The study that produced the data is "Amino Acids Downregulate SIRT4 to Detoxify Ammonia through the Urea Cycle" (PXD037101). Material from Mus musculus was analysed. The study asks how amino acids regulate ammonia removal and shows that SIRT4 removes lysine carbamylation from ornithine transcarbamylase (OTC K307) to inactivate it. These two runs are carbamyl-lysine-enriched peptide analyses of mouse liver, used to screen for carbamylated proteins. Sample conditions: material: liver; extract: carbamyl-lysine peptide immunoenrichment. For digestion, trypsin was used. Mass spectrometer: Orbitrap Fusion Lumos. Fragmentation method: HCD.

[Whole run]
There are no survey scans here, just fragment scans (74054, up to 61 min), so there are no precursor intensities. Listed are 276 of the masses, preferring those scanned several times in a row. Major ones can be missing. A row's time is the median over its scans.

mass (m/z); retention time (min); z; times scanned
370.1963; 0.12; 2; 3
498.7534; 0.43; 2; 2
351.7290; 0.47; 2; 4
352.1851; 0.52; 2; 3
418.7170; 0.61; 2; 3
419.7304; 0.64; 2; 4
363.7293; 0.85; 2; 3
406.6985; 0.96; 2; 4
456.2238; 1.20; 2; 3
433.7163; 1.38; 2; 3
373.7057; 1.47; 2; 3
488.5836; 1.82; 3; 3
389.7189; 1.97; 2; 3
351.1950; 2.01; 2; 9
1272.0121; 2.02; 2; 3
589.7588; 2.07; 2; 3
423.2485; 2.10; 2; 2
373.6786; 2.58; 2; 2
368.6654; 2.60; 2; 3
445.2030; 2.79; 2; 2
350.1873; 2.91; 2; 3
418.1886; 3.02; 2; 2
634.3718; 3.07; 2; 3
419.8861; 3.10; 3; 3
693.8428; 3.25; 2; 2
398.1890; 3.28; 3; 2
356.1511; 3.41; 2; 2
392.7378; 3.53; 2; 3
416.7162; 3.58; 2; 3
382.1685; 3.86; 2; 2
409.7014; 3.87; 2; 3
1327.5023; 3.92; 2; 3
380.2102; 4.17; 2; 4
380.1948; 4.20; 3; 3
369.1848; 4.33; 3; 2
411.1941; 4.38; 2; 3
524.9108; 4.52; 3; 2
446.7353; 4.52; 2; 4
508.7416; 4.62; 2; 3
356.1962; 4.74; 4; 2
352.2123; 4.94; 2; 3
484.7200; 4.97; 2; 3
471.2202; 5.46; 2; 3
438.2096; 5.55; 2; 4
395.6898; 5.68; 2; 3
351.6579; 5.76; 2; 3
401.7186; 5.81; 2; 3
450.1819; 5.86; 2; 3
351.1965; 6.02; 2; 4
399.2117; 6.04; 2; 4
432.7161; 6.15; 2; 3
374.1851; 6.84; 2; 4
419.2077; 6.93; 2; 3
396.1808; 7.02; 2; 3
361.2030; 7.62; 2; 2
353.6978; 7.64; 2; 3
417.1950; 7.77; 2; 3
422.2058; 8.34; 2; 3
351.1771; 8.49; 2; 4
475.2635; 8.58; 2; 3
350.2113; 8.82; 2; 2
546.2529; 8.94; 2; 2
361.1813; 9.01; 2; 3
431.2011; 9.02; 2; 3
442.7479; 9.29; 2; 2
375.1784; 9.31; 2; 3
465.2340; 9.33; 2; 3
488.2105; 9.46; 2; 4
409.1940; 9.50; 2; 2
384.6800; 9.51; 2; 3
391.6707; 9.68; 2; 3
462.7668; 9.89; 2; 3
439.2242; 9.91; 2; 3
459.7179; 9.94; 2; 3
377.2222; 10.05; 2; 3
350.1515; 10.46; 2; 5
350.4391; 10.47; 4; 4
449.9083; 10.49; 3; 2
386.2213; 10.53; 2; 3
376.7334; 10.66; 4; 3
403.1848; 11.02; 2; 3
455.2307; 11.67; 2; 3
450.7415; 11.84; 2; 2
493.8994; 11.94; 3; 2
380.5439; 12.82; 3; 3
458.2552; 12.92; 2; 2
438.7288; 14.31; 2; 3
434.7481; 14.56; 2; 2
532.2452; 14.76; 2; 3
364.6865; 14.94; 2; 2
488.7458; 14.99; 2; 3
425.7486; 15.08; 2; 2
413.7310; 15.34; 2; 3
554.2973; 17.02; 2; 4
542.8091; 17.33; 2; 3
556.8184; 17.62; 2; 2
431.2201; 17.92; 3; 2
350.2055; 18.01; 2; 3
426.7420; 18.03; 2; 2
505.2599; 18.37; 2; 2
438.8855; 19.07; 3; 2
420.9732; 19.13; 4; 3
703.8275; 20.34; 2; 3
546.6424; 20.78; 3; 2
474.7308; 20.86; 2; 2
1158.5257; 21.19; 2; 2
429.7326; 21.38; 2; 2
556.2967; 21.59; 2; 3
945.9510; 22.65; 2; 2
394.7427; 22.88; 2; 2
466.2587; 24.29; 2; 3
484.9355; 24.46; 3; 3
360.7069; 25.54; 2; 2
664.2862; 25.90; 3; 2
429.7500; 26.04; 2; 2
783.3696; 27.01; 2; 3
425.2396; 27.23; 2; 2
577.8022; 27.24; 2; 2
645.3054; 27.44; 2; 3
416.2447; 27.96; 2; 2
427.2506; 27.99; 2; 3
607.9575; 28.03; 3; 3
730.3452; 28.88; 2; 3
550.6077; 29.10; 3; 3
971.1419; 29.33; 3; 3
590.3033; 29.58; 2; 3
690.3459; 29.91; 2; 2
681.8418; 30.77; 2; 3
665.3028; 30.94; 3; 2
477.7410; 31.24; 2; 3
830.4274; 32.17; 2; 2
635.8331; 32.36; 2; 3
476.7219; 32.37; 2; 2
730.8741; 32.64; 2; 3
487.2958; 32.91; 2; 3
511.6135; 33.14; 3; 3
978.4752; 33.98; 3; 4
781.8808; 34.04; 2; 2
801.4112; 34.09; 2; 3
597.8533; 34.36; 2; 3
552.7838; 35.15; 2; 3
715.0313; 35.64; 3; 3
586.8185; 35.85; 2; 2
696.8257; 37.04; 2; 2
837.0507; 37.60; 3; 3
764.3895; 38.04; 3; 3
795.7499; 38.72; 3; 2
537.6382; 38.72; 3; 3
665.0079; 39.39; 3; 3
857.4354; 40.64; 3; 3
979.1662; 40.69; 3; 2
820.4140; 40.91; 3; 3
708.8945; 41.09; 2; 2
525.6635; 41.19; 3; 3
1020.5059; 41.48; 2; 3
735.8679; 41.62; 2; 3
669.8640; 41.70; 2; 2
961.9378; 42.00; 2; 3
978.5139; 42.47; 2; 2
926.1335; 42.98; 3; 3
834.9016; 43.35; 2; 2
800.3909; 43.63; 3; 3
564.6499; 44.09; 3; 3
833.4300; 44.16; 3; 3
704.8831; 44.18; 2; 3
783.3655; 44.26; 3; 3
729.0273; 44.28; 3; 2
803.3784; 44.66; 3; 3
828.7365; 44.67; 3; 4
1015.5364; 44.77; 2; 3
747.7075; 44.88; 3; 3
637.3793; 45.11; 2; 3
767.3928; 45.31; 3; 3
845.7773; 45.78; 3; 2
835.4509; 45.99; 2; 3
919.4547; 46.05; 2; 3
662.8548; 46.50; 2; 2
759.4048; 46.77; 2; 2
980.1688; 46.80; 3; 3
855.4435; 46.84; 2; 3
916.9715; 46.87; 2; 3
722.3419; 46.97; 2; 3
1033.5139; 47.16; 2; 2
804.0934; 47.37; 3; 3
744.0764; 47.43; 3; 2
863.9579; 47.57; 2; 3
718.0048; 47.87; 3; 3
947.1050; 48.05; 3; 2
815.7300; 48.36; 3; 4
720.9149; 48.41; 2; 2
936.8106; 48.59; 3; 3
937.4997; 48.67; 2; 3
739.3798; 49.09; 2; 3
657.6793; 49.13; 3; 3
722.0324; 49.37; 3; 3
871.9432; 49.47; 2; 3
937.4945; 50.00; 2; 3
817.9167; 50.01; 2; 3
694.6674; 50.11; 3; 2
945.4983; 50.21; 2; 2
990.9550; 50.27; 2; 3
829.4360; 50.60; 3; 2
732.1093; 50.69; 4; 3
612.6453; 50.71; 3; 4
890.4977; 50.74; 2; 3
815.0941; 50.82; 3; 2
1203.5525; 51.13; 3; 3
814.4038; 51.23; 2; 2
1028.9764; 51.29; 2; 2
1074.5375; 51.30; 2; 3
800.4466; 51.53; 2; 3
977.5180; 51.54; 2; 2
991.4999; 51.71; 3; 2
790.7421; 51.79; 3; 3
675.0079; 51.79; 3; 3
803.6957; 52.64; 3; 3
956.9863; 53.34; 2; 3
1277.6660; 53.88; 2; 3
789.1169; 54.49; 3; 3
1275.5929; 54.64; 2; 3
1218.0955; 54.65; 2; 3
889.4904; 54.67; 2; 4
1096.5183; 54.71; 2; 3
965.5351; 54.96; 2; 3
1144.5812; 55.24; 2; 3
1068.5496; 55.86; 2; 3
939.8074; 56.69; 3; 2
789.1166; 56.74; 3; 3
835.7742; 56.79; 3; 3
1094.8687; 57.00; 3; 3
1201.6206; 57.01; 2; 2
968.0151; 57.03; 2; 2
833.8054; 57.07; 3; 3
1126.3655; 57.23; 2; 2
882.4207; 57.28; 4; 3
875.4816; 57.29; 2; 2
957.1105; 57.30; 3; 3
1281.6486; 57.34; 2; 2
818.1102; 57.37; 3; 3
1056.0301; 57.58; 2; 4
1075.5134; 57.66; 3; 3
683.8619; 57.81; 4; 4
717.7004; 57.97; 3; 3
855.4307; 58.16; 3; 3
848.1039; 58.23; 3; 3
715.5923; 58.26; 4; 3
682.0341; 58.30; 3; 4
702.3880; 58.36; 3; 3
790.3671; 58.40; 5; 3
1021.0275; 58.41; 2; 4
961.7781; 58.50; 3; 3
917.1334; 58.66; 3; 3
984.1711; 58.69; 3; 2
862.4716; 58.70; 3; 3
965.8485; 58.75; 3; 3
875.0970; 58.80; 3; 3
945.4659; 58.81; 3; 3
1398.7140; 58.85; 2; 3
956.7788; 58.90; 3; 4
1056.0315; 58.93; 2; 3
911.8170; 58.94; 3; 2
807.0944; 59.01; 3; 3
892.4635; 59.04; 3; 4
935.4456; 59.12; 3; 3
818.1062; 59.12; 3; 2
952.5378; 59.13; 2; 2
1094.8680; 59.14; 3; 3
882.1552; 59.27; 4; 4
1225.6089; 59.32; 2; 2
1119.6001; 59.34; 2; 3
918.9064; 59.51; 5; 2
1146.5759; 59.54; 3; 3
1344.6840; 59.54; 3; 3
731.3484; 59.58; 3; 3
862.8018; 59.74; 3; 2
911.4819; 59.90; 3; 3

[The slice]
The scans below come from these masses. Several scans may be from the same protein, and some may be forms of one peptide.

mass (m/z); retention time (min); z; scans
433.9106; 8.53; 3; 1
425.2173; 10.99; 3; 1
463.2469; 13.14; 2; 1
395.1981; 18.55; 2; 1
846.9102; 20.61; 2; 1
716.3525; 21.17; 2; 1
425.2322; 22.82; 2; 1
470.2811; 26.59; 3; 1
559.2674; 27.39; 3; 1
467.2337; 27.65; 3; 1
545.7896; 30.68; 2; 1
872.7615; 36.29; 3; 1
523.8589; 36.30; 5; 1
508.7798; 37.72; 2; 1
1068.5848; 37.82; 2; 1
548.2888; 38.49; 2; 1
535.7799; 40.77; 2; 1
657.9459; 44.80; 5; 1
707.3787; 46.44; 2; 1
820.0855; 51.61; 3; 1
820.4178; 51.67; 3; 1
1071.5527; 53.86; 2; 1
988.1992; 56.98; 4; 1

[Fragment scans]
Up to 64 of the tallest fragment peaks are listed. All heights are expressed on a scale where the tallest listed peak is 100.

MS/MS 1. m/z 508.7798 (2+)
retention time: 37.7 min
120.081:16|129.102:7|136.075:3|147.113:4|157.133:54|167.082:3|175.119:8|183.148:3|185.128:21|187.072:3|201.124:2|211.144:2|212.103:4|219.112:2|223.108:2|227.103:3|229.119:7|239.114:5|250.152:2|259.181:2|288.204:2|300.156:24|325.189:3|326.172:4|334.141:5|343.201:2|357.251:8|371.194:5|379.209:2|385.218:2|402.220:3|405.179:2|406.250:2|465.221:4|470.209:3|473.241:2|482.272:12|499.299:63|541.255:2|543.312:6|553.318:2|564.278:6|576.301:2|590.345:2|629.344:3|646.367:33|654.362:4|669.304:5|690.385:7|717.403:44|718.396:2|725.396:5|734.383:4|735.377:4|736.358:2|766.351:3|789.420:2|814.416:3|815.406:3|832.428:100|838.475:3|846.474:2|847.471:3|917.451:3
Annotated peaks:
mz,ion
832.428,y7
157.133,a2
717.403,y6
646.367,y5
300.156,b3
185.128,b2
175.119,y1
229.119,internal ID
371.194,b4
814.416,y7-H2O
187.072,internal DA
629.344,y5-NH3
815.406,y7-NH3
343.201,a4
385.218,y3-H2O
201.124,internal SI
473.241,y4-NH3
Interpretation: AIDARSIDR, 0.75
Protein: Adenylate cyclase type 5 (Adcy5, P84309), if the peptide is right

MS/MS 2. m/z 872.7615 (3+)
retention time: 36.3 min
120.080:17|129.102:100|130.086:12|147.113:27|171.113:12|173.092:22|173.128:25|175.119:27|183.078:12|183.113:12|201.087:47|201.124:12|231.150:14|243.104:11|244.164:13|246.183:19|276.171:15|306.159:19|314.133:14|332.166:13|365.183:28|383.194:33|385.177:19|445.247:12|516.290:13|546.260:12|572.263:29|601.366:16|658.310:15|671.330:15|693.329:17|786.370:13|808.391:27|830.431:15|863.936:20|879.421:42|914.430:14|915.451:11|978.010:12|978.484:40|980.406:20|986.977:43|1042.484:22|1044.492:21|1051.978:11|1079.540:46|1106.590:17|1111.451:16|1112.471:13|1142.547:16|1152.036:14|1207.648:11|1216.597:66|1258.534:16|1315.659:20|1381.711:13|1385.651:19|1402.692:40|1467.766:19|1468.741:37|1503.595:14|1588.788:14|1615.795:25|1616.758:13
Annotated peaks:
mz,ion
1216.597,y10
201.087,b2
1079.540,y9
986.977,y17 2+
879.421,y7
978.484,y8
1402.692,y12
383.194,b4-H2O
572.263,y4
808.391,y6
175.119,y1
173.128,internal LS-CO
1042.484,y18-H2O 2+
173.092,a2
1315.659,y11
1385.651,y12-NH3
306.159,y2
693.329,y12-NH3 2+
1142.547,y20-H2O 2+
671.330,y5
314.133,internal PTD
1588.788,y13
786.370,y13-NH3 2+
201.124,internal LS
183.113,internal LS-H2O
183.078,b2-H2O
171.113,internal VA
Interpretation: EALSIEPTDAWSVHTVAHVHEMR with an M+1 precursor, 0.99
Protein: Tetratricopeptide repeat protein 38 (Ttc38, A3KMP2)

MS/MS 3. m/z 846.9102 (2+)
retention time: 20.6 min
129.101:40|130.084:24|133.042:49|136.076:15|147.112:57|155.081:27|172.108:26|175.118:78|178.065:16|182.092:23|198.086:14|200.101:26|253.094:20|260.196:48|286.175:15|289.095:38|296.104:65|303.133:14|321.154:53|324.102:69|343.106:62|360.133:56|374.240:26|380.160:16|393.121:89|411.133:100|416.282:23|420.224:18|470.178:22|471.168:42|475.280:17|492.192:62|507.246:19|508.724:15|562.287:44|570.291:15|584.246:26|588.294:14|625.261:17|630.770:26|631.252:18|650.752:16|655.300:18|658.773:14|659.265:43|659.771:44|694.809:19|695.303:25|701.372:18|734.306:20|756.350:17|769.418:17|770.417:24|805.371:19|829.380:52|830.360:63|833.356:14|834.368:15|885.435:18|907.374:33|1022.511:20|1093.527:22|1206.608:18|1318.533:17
Annotated peaks:
mz,ion
343.106,b3-NH3
147.112,y1
360.133,b3
133.042,C(cam) immonium
260.196,y2
659.771,b12-NH3 2+ M+1
659.265,b12-NH3 2+
471.168,b4-NH3
129.101,y1-H2O
907.374,b8-NH3
584.246,b5-NH3
200.101,b2
172.108,a2
130.084,y1-NH3
182.092,b2-H2O
416.282,y4
470.178,b4-H2O
769.418,y7
658.773,b12-H2O 2+
Interpretation: QAC(cam)QLAHDHTDGVIK, 0.90
Protein: Cytochrome P450 4A10 (Cyp4a10, O88833)

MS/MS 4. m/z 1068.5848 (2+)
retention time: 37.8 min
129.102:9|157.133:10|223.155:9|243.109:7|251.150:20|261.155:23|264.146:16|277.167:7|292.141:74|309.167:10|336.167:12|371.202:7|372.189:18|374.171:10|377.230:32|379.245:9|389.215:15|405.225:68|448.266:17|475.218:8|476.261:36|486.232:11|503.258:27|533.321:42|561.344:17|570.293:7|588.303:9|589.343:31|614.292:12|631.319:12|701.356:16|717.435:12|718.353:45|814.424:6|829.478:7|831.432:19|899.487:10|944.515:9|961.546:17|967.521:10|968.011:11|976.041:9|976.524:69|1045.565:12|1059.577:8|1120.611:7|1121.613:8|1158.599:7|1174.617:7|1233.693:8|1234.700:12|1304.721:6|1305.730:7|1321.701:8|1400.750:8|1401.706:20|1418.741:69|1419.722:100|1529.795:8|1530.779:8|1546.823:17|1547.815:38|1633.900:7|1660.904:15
Annotated peaks:
mz,ion
292.141,internal PGH
1418.741,y13
405.225,internal LPGH
718.353,y7
533.321,internal PGHLK
1547.815,y14 M+1
476.261,b5
589.343,b6
503.258,y5
261.155,y3
1401.706,y13-NH3
251.150,internal HL
831.432,y8
372.189,y4-NH3
448.266,a5
961.546,b9
1546.823,y14
701.356,y13-NH3 2+
389.215,y4
1045.565,y10
717.435,b7
631.319,y6
614.292,y6-NH3
486.232,y5-NH3
967.521,y18-NH3 2+
374.171,internal PFE
157.133,a2
588.303,internal PFETL
129.102,y1-H2O
944.515,y9
379.245,internal HLK
223.155,internal HL-CO
976.041,y18 2+
1529.795,y14-NH3
475.218,internal PFET
1059.577,p-NH3 2+
1321.701,y12
1305.730,b12 M+1
243.109,internal QN
371.202,y4-H2O
1174.617,y11
1304.721,b12
Interpretation: ALPGHLKPFETLLSQNQGGK with an M+1 precursor, 0.90
Protein: Glutathione S-transferase P 1 (Gstp1, P19157) (or a close relative)

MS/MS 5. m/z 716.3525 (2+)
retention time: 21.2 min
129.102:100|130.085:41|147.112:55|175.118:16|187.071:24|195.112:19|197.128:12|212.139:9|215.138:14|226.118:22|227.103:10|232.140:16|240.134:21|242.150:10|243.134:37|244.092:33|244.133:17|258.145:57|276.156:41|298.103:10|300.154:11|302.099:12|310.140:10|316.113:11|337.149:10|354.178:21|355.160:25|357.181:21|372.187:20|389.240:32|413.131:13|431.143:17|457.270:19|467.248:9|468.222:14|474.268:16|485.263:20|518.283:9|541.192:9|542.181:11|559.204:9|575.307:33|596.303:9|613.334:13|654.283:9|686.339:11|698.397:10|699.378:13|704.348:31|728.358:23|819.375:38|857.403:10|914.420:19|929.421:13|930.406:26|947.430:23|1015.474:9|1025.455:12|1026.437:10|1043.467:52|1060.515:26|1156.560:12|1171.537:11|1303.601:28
Annotated peaks:
mz,ion
129.102,y1-H2O
258.145,y2-H2O
147.112,y1
1043.467,b9
276.156,y2
130.085,y1-NH3
819.375,y7
243.134,internal EL
575.307,y5
244.092,internal DQ
389.240,y3
704.348,y6
1303.601,y11
1060.515,y9
930.406,y8-NH3
355.160,b3-NH3
187.071,internal EG
947.430,y8
728.358,b6
226.118,b2-H2O
354.178,b3-H2O
357.181,internal DQL
485.263,b4
372.187,b3
914.420,b8
244.133,b2
431.143,internal DEGE
215.138,internal EL-CO
613.334,b5
929.421,y8-H2O
1156.560,b10
1025.455,b9-H2O
302.099,internal DEG
1171.537,y10-NH3
300.154,internal GEL
686.339,y6-H2O
316.113,internal EGE
298.103,internal EGE-H2O
1026.437,b9-NH3
242.150,internal QL
857.403,b7
227.103,b2-NH3
596.303,b5-NH3
518.283,y4
1015.474,a9
Interpretation: KDQLQDEGELEK, 0.99
Protein: Cytochrome P450 4A10 (Cyp4a10, O88833)

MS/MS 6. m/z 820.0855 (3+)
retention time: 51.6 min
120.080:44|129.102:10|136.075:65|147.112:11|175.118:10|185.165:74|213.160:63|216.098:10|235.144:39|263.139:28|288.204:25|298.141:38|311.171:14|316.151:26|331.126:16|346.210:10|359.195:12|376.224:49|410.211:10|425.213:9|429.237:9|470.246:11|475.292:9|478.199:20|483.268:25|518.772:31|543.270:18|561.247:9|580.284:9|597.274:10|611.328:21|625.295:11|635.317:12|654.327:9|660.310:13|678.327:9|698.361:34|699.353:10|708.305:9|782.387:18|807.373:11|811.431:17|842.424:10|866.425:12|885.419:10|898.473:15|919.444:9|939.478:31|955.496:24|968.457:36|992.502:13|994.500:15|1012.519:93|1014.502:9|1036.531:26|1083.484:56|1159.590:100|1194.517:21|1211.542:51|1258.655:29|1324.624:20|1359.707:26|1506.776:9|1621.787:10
Annotated peaks:
mz,ion
1159.590,y12
1012.519,y11
185.165,a2
136.075,Y immonium
213.160,b2
376.224,b3
120.080,F immonium
235.144,internal VY-CO
698.361,y7
1258.655,y13
263.139,internal VY
1359.707,y14
483.268,y4
955.496,y10
611.328,y6
782.387,y22 3+
331.126,internal SQD
898.473,y9
994.500,y11-H2O
866.425,y17-H2O 2+
147.112,y1
1621.787,y16
216.098,internal SQ
346.210,y3
410.211,internal YVF
129.102,y1-H2O
475.292,b4
1506.776,y15
Interpretation: LVYVFSQDFTVFGGSLSGAHAQK, 0.99
Protein: Propionyl-CoA carboxylase beta chain, mitochondrial (Pccb, Q99MN9)

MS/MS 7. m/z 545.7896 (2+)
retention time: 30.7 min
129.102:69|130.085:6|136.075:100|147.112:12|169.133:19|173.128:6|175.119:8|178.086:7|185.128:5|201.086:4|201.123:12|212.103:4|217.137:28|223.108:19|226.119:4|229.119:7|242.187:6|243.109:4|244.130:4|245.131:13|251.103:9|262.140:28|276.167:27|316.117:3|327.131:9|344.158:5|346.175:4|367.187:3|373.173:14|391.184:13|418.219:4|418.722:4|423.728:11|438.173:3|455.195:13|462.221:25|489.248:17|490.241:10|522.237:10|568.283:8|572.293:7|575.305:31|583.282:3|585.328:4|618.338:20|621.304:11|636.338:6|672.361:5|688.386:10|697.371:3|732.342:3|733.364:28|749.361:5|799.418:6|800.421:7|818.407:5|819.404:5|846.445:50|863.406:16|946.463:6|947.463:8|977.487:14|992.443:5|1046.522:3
Annotated peaks:
mz,ion
846.445,y6
217.137,a2
733.364,y5
618.338,y4
489.248,y7 2+
977.487,y7
245.131,b2
423.728,y6 2+
490.241,y3
175.119,y1
367.187,y5 2+
Interpretation: LMLDKWER, 0.99
Protein: Cytochrome P450 4A10 (Cyp4a10, O88833)

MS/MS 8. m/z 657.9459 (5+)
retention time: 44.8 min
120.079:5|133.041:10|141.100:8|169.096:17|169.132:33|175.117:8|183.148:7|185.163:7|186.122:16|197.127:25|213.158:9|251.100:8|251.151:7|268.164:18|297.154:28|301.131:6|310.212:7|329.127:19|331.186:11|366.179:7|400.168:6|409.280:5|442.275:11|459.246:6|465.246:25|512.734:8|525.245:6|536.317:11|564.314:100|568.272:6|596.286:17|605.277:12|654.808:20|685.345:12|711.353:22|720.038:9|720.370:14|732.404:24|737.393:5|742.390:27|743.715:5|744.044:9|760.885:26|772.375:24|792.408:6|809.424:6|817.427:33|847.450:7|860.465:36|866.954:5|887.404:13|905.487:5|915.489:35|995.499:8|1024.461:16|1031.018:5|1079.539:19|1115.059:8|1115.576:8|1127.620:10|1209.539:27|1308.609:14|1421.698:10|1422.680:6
Annotated peaks:
mz,ion
564.314,b5
860.465,b8
915.489,y16 2+
169.132,internal VP-CO
817.427,y14 2+
297.154,internal PAQ
1209.539,y10
760.885,y13 2+
465.246,b4
197.127,internal VP
772.375,y6
732.404,b7
711.353,y12 2+
654.808,y11 2+
1079.539,y19 2+
329.127,internal PAC(cam)
268.164,internal VPA
596.286,internal PVAPAC(cam)
169.096,internal PA
1024.461,y8
1308.609,y11
720.370,y19 3+ M+1
887.404,y7
605.277,y10 2+
685.345,y5
331.186,b6 2+
536.317,a5
1127.620,b11
133.041,C(cam) immonium
1421.698,y12
744.044,y20 3+ M+1
720.038,y19 3+
213.158,internal VL
995.499,y17 2+
512.734,y8 2+
1115.059,y20 2+
175.117,y1
251.151,b2
366.179,b3
310.212,internal PVL
185.163,internal VL-CO
459.246,y3
400.168,internal APAC(cam)
1031.018,y18 2+
120.079,F immonium
866.954,y15 2+
743.715,y20 3+
409.280,internal PVLV
Interpretation: HLDVVPAQPVAPAC(cam)PVLVLVGQHDSPEFHR with an M+1 precursor, 0.99
Protein: Kynurenine formamidase (Afmid, Q8K4H1)

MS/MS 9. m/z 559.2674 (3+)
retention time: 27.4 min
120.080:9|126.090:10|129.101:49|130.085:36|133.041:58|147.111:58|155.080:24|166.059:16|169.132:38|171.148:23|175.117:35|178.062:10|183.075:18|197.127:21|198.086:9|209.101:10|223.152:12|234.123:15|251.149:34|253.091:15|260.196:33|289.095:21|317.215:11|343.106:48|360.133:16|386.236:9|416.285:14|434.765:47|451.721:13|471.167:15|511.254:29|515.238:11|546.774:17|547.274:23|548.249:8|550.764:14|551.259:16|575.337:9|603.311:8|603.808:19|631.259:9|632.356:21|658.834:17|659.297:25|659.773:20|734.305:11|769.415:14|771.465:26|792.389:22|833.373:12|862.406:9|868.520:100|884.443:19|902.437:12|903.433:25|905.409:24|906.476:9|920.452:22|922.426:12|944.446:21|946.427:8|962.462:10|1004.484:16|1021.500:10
Relative to scan 3, this peptide measures about 17.03 Da lighter. Recurring here: scan 3's y1, y2, y4 and y7. Shifted by that mass: scan 3's b2 to 183.075, b3 to 343.106.
Annotated peaks:
mz,ion
133.041,C(cam) immonium
147.111,y1
129.101,y1-H2O
343.106,b3
130.085,y1-NH3
260.196,y2
511.254,y9 2+
155.080,a2
547.274,y10 2+ M+1
632.356,y6
884.443,y8
183.075,b2
546.774,y10 2+
658.834,y12-NH3 2+
360.133,internal AC(cam)Q
1004.484,y9-NH3
471.167,b4
769.415,y7
416.285,y4
1021.500,y9
603.311,y11 2+
Interpretation: (pyro)-QAC(cam)QLAHDHTDGVIK, 0.99
Protein: Cytochrome P450 4A10 (Cyp4a10, O88833)

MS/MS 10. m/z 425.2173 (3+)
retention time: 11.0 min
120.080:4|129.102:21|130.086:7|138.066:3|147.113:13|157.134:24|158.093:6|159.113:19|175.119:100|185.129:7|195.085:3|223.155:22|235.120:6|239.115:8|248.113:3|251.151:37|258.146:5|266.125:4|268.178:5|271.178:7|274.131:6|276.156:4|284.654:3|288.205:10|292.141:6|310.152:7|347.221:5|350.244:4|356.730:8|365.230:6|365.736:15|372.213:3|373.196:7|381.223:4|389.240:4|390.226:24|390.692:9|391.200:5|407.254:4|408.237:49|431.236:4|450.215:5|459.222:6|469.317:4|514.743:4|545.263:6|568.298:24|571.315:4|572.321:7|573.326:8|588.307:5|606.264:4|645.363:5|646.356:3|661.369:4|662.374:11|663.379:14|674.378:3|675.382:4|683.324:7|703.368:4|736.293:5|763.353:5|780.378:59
Annotated peaks:
mz,ion
175.119,y1
780.378,y6
568.298,y4
157.134,a2
390.692,y6 2+
683.324,y5
310.152,internal ATH
185.129,b2
459.222,y7 2+
292.141,internal ATH-H2O
158.093,y1-NH3
545.263,y9 2+
763.353,y6-NH3
450.215,y7-H2O 2+
606.264,internal PDHQQ
431.236,y3
284.654,y4 2+
Interpretation: ALATHPDHQQR, 0.99
Protein: Cytochrome P450 4A10 (Cyp4a10, O88833)

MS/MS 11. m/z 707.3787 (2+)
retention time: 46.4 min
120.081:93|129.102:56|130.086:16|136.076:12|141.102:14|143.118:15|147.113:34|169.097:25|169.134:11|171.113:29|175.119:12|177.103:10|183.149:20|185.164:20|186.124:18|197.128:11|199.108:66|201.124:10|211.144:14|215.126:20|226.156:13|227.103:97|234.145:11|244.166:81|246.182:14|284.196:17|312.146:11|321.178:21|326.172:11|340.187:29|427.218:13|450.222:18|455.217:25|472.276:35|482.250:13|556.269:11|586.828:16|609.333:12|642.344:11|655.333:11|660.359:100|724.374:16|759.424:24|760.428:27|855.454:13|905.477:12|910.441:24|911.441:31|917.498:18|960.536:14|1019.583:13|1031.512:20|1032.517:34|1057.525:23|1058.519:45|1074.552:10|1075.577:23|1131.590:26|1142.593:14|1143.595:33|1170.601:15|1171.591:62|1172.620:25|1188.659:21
Annotated peaks:
mz,ion
660.359,y6
227.103,b2
199.108,a2
129.102,y1-H2O
147.113,y1
340.187,b3
455.217,b4
759.424,y7
1075.577,b10-H2O
1057.525,y10-NH3
321.178,y3
450.222,y4
130.086,y1-NH3
427.218,a4
642.344,y6-H2O
655.333,b6
234.145,y2
556.269,b5
1074.552,y10
Interpretation: PELDTVVPLESSK, 0.99
Protein: Propionyl-CoA carboxylase beta chain, mitochondrial (Pccb, Q99MN9)

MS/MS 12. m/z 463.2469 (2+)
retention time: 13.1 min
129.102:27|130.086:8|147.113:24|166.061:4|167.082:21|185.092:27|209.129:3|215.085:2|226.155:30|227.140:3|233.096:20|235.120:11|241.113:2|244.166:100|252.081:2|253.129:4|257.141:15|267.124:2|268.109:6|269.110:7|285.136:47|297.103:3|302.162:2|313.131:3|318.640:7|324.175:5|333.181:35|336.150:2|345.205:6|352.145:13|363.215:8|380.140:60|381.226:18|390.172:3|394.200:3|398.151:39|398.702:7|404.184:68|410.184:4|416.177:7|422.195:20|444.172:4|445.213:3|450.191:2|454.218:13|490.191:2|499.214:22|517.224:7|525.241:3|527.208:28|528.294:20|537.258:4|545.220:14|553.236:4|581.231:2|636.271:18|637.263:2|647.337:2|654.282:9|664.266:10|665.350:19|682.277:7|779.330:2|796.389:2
Annotated peaks: -
Interpretation: no reliable match
Part of the spectrum fits: EMHFHPK (2+, m/z 463.22): y1 147.113, y2 244.166, y3 381.226, b3 398.151, y4 528.294, b4 545.220, y5 665.350, b5 682.277, b6 779.330, y6 796.389

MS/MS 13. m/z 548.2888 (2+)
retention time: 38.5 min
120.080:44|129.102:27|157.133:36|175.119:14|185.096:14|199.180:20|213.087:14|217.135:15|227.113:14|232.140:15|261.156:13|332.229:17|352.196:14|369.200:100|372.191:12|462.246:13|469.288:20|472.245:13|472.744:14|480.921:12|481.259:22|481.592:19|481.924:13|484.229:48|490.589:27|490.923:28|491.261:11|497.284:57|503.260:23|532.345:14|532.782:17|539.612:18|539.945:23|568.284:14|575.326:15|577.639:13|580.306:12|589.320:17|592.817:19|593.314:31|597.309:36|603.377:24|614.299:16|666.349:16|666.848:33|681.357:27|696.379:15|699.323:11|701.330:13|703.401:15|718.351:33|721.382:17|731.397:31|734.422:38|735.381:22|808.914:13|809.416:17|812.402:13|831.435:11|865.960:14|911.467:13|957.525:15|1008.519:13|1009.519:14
Annotated peaks:
mz,ion
369.200,y3
120.080,F immonium
597.309,y5
481.259,b4-H2O
614.299,b5
232.140,y2
175.119,y1
261.156,b2
Interpretation: LFHTDIHGR, 0.95
Protein: NFAT activation molecule 1 (Nfam1, Q8R4V1)
Probably mixed in: SRPGVPHPDIQFHFLPSQVIDHGR (5+, m/z 548.09): y4 484.229, b5 497.284, y6 696.379, b7 731.397, y8 911.467, y9 1008.519

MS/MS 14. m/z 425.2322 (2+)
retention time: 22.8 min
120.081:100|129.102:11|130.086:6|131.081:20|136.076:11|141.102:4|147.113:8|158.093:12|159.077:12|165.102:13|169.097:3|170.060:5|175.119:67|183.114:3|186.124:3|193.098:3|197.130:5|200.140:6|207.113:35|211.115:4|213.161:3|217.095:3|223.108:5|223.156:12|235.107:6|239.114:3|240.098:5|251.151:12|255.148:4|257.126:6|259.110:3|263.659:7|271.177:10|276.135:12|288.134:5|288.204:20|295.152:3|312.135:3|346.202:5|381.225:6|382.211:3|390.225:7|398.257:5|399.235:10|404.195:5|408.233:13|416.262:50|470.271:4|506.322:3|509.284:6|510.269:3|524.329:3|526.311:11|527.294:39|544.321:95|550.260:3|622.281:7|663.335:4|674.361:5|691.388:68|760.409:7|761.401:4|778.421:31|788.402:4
Annotated peaks:
mz,ion
120.081,F immonium
544.321,y4
691.388,y5
175.119,y1
416.262,y3
527.294,y4-NH3
207.113,internal SF-CO
778.421,y6
131.081,a2
288.204,y2
158.093,y1-NH3
276.135,internal FQ
159.077,b2
526.311,y4-H2O
271.177,y2-NH3
399.235,y3-NH3
760.409,y6-H2O
257.126,internal QQ
235.107,internal SF
288.134,b3-H2O
346.202,y5 2+
674.361,y5-NH3
404.195,internal FQQ
761.401,y6-NH3
217.095,internal SF-H2O
Interpretation: ASFQQLR, 0.99
Protein: Kynurenine formamidase (Afmid, Q8K4H1)

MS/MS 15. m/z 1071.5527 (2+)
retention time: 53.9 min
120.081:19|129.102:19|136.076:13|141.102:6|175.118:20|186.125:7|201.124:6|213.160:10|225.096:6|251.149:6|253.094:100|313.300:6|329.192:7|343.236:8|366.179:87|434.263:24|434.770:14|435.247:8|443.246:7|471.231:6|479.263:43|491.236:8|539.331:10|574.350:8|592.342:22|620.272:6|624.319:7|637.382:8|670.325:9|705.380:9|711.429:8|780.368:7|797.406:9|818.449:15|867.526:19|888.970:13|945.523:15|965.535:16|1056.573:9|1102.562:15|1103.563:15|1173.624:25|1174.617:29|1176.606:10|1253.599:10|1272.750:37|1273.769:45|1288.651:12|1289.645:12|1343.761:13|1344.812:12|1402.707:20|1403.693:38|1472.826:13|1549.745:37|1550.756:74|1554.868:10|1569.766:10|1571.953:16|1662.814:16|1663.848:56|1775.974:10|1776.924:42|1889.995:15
Annotated peaks:
mz,ion
253.094,b2
366.179,b3
1550.756,y14
1663.848,y15
479.263,b4
1776.924,y16
1403.693,y13
1174.617,y11 M+1
1173.624,y11
592.342,b5
175.118,y1
120.081,F immonium
965.535,y9
1103.563,y10 M+1
1102.562,y10
1889.995,y17
818.449,y8
888.970,y16 2+
1289.645,y12 M+1
1288.651,y12
705.380,y7
201.124,internal SL
251.149,internal HI
225.096,a2
Interpretation: DHILLFN(deam)DAHFLMASLGAR, 0.90
Protein: Tetratricopeptide repeat protein 38 (Ttc38, A3KMP2)

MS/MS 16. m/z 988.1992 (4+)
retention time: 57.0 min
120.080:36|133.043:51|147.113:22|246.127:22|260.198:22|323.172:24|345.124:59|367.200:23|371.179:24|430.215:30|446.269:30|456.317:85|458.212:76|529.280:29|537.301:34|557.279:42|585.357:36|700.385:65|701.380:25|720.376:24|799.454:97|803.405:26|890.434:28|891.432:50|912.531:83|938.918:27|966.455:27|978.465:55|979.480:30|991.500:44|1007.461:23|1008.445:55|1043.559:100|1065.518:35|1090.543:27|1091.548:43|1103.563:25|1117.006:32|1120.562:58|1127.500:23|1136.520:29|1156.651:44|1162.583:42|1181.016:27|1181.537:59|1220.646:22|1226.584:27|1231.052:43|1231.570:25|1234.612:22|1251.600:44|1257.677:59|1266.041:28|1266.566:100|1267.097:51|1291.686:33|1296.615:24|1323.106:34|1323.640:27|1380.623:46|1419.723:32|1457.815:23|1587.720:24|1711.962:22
Annotated peaks: -
Interpretation: unassigned
Part of the spectrum fits: ALVGTFMSALEMPGVSLTLMLVDEPVLK (3+, m/z 987.86): y1 147.113, y2 260.198, y4 456.317, y5 585.357, y6 700.385, b7 720.376, y7 799.454

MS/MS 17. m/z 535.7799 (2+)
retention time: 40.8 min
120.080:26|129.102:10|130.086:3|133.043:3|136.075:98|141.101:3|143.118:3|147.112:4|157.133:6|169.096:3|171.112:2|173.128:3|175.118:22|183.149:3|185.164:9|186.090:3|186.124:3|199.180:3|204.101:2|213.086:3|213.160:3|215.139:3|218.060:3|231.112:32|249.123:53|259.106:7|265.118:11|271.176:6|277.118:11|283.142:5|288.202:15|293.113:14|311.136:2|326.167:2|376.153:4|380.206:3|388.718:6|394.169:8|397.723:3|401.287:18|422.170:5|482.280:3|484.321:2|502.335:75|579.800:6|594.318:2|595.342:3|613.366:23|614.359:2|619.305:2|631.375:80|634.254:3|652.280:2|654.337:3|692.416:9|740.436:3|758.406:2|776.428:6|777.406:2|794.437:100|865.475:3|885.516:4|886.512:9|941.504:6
Annotated peaks:
mz,ion
794.437,y6
136.075,Y immonium
631.375,y5
502.335,y4
249.123,a2
120.080,F immonium
613.366,y5-H2O
175.118,y1
401.287,y3
288.202,y2
293.113,internal YE
277.118,b2
265.118,internal YE-CO
259.106,b2-H2O
271.176,y2-NH3
388.718,y6-H2O 2+
776.428,y6-H2O
941.504,y7
422.170,b3-H2O
283.142,internal FY-CO
215.139,internal TL
397.723,y6 2+
777.406,y6-NH3
311.136,internal FY
484.321,y4-H2O
Interpretation: EFYETLLR, 0.99
Protein: Kynurenine formamidase (Afmid, Q8K4H1)

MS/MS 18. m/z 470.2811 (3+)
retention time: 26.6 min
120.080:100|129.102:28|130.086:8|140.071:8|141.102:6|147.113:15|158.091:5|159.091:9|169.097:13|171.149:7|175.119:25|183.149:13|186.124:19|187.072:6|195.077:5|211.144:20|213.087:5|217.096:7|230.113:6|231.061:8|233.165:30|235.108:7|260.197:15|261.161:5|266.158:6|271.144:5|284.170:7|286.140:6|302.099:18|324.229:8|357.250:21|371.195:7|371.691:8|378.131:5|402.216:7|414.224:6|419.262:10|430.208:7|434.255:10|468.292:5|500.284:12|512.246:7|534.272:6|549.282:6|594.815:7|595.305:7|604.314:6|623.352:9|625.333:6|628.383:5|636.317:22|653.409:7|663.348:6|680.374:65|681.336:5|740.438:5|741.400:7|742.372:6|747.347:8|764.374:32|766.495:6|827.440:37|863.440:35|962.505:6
Annotated peaks:
mz,ion
129.102,y1-H2O
147.113,y1
623.352,b11-NH3 2+
130.086,y1-NH3
284.170,y2
653.409,y5
512.246,b5-H2O
766.495,y6
230.113,b2
625.333,b6-H2O
213.087,b2-NH3
468.292,y4
Interpretation: QTATQLLK(cam)LAHK, 0.40
Protein: Large ribosomal subunit protein eL8 (Rpl7a, P12970), if the peptide is right

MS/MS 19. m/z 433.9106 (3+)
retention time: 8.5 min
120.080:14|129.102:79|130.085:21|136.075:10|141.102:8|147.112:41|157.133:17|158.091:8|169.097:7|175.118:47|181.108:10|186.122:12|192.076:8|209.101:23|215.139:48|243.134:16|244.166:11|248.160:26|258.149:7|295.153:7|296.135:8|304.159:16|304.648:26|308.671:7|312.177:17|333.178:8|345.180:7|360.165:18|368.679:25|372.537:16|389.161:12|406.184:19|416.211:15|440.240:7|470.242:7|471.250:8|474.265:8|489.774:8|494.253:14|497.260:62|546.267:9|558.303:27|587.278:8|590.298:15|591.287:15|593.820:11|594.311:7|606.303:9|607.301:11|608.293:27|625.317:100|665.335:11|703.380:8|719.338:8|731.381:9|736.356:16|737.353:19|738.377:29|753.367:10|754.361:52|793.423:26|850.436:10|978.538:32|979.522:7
Annotated peaks:
mz,ion
129.102,y1-H2O
147.112,y1
978.538,y7
558.303,y8 2+
248.160,y2
793.423,y6
130.085,y1-NH3
157.133,a2
372.537,y8 3+
593.820,y9 2+
136.075,Y immonium
474.265,y4
489.774,y7 2+
Interpretation: LAHK(cam)YRPETK, 0.75
Protein: Large ribosomal subunit protein eL8 (Rpl7a, P12970), if the peptide is right

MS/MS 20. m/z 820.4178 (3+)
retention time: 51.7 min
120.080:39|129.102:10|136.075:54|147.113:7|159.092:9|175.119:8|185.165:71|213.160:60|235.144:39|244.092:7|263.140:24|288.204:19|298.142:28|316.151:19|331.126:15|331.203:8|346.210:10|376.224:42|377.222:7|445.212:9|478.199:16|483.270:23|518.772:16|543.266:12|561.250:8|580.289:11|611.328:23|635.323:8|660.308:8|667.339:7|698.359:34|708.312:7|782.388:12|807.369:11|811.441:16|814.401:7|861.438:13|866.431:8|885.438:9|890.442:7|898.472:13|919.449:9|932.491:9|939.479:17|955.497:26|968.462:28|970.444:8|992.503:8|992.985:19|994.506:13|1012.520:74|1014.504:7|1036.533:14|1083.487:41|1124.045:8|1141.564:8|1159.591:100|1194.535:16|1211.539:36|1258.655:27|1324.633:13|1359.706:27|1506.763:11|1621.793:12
Relative to scan 6, the neutral mass is about 1.00 Da heavier. Shared peaks include that scan's y9, y10, y11, y12, y13, y14, y15 and y16.
Annotated peaks:
mz,ion
1159.591,y12
1012.520,y11
185.165,a2
213.160,b2
136.075,Y immonium
376.224,b3
1083.487,b9-NH3
120.080,F immonium
235.144,internal VY-CO
698.359,y7
1359.706,y14
1258.655,y13
955.497,y10
263.140,internal VY
483.270,y4
611.328,y6
992.985,y19 2+
811.441,y8
898.472,y9
994.506,y11-H2O
1621.793,y16
580.289,y12 2+
1506.763,y15
129.102,y1-H2O
346.210,y3
919.449,y18 2+
1141.564,y12-H2O
1124.045,y21 2+
147.113,y1
814.401,p-H2O 3+
Interpretation: LVYVFSQ(deam)DFTVFGGSLSGAHAQK, 0.55 / LVYVFSQDFTVFGGSLSGAHAQK with an M+1 precursor, 0.30
The 1 Da shift has two readings: isotope or deamidation.
Protein: Propionyl-CoA carboxylase beta chain, mitochondrial (Pccb, Q99MN9)

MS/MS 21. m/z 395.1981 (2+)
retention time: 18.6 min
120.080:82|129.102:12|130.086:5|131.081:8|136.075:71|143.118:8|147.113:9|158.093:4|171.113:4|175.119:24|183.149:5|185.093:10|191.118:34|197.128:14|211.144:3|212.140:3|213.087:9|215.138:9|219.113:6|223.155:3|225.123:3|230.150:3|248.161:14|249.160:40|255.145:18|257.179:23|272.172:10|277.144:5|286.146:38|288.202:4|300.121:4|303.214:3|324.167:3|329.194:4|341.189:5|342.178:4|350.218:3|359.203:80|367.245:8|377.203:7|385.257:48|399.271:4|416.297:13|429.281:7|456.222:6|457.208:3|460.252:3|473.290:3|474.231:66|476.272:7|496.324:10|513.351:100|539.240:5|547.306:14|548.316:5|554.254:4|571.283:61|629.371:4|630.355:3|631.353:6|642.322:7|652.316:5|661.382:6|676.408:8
Annotated peaks:
mz,ion
120.080,F immonium
359.203,y3
474.231,y4
571.283,y5
286.146,y5 2+
191.118,a2
175.119,y1
255.145,y2-NH3
272.172,y2
185.093,internal SP
213.087,internal PD
642.322,y6
456.222,y4-H2O
219.113,b2
158.093,y1-NH3
554.254,y5-NH3
342.178,y3-NH3
300.121,internal PDS
457.208,y4-NH3
Interpretation: FAPDSPR, 0.99
Protein: Cytochrome P450 4A10 (Cyp4a10, O88833)

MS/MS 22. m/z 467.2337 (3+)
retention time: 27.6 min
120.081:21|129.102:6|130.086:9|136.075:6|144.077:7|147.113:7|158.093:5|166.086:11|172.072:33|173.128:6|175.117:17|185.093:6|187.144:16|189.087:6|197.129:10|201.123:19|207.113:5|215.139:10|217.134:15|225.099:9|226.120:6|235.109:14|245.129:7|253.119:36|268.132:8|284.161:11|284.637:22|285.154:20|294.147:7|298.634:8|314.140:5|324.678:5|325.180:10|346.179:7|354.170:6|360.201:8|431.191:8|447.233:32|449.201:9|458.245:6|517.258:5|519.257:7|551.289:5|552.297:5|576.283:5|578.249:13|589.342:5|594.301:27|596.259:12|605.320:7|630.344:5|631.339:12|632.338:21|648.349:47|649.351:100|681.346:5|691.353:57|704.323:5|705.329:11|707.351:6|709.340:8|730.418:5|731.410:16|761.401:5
Annotated peaks:
mz,ion
691.353,y7
447.233,y5
594.301,y6
120.081,F immonium
175.117,y1
578.249,b5-H2O
596.259,b5
225.099,b2
298.634,b5 2+
360.201,y4
709.340,b6
346.179,y7 2+
681.346,a6
158.093,y1-NH3
Interpretation: HSHSFLPFSGGAR, 0.99
Protein: Cytochrome P450 4A10 (Cyp4a10, O88833) (or a close relative)

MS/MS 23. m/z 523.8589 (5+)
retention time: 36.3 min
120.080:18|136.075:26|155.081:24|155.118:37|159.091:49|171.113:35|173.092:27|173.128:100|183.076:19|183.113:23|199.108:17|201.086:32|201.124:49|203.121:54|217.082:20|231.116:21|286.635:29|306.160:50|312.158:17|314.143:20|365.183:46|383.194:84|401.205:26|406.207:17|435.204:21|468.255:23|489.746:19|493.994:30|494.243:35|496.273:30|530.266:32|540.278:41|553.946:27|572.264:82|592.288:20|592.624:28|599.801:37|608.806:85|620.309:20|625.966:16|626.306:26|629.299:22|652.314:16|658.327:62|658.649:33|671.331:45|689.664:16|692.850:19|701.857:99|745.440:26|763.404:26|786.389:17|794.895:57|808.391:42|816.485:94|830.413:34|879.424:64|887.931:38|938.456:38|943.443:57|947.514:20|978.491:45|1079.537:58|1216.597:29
Annotated peaks:
mz,ion
173.128,internal LS-CO
701.857,y12 2+
608.806,y10 2+
383.194,b4-H2O
572.264,y4
879.424,y7
1079.537,y9
794.895,y13 2+
306.160,y2
201.124,internal LS
159.091,W immonium
978.491,y8
671.331,y5
808.391,y6
540.278,y9 2+
938.456,y16 2+
887.931,y15 2+
599.801,y10-H2O 2+
171.113,internal VA
830.413,y14 2+
530.266,y13 3+
201.086,b2
496.273,b5-H2O
1216.597,y10
286.635,y4 2+
592.624,y15 3+ M+1
173.092,a2
553.946,y14 3+
401.205,b4
626.306,y16 3+ M+1
183.113,internal LS-H2O
435.204,y3
217.082,internal TD
592.288,y15 3+
489.746,y8 2+
183.076,b2-H2O
692.850,y12-H2O 2+
786.389,y13-NH3 2+
199.108,internal PT
406.207,y10 3+
625.966,y16 3+
Interpretation: EALSIEPTDAWSVHTVAHVHEMR, 0.99
Protein: Tetratricopeptide repeat protein 38 (Ttc38, A3KMP2)

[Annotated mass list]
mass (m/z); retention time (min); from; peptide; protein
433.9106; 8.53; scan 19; LAHK(cam)YRPETK (uncertain); Rpl7a, if the peptide is right
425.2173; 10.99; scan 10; ALATHPDHQQR; Cyp4a10
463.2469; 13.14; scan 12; unassigned; -
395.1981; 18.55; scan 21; FAPDSPR; Cyp4a10
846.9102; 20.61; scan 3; QAC(cam)QLAHDHTDGVIK; Cyp4a10
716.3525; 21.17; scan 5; KDQLQDEGELEK; Cyp4a10
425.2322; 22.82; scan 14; ASFQQLR; Afmid
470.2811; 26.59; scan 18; QTATQLLK(cam)LAHK (only a guess); Rpl7a, if the peptide is right
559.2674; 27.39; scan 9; (pyro)-QAC(cam)QLAHDHTDGVIK; Cyp4a10
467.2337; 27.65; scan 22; HSHSFLPFSGGAR; Cyp4a10 (or a close relative)
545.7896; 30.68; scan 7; LMLDKWER; Cyp4a10
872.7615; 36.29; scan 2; EALSIEPTDAWSVHTVAHVHEMR with an M+1 precursor; Ttc38
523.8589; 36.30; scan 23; EALSIEPTDAWSVHTVAHVHEMR; Ttc38
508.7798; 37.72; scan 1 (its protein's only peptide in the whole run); AIDARSIDR (uncertain); Adcy5, if the peptide is right (rests on one peptide)
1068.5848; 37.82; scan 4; ALPGHLKPFETLLSQNQGGK with an M+1 precursor; Gstp1 (or a close relative)
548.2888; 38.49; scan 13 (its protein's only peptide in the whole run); LFHTDIHGR; Nfam1 (rests on one peptide)
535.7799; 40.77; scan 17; EFYETLLR; Afmid
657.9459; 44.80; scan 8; HLDVVPAQPVAPAC(cam)PVLVLVGQHDSPEFHR with an M+1 precursor; Afmid
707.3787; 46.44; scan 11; PELDTVVPLESSK; Pccb
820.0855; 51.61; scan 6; LVYVFSQDFTVFGGSLSGAHAQK; Pccb
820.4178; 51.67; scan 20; LVYVFSQ(deam)DFTVFGGSLSGAHAQK (uncertain); Pccb
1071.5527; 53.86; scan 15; DHILLFN(deam)DAHFLMASLGAR; Ttc38
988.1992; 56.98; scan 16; unassigned; -

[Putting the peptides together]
- Scans 2, 15 and 23: 2 peptides of Tetratricopeptide repeat protein 38 (Ttc38, A3KMP2). These scans cover residues 201-223 and 322-340 of its 465 residues.
- Scans 3, 5, 7, 9, 10, 21 and 22: 6 peptides of Cytochrome P450 4A10 (Cyp4a10, O88833). These scans cover residues 167-174, 253-267, 270-281, 335-345 and 435-454 of its 509 residues. 1 of the peptides could also come from a close relative.
- Scans 6, 11 and 20: 2 peptides of Propionyl-CoA carboxylase beta chain, mitochondrial (Pccb, Q99MN9). These scans cover residues 120-142 and 302-314 of its 541 residues.
- Scans 8, 14 and 17: 3 peptides of Kynurenine formamidase (Afmid, Q8K4H1). These scans cover residues 224-253, 257-264 and 269-275 of its 305 residues.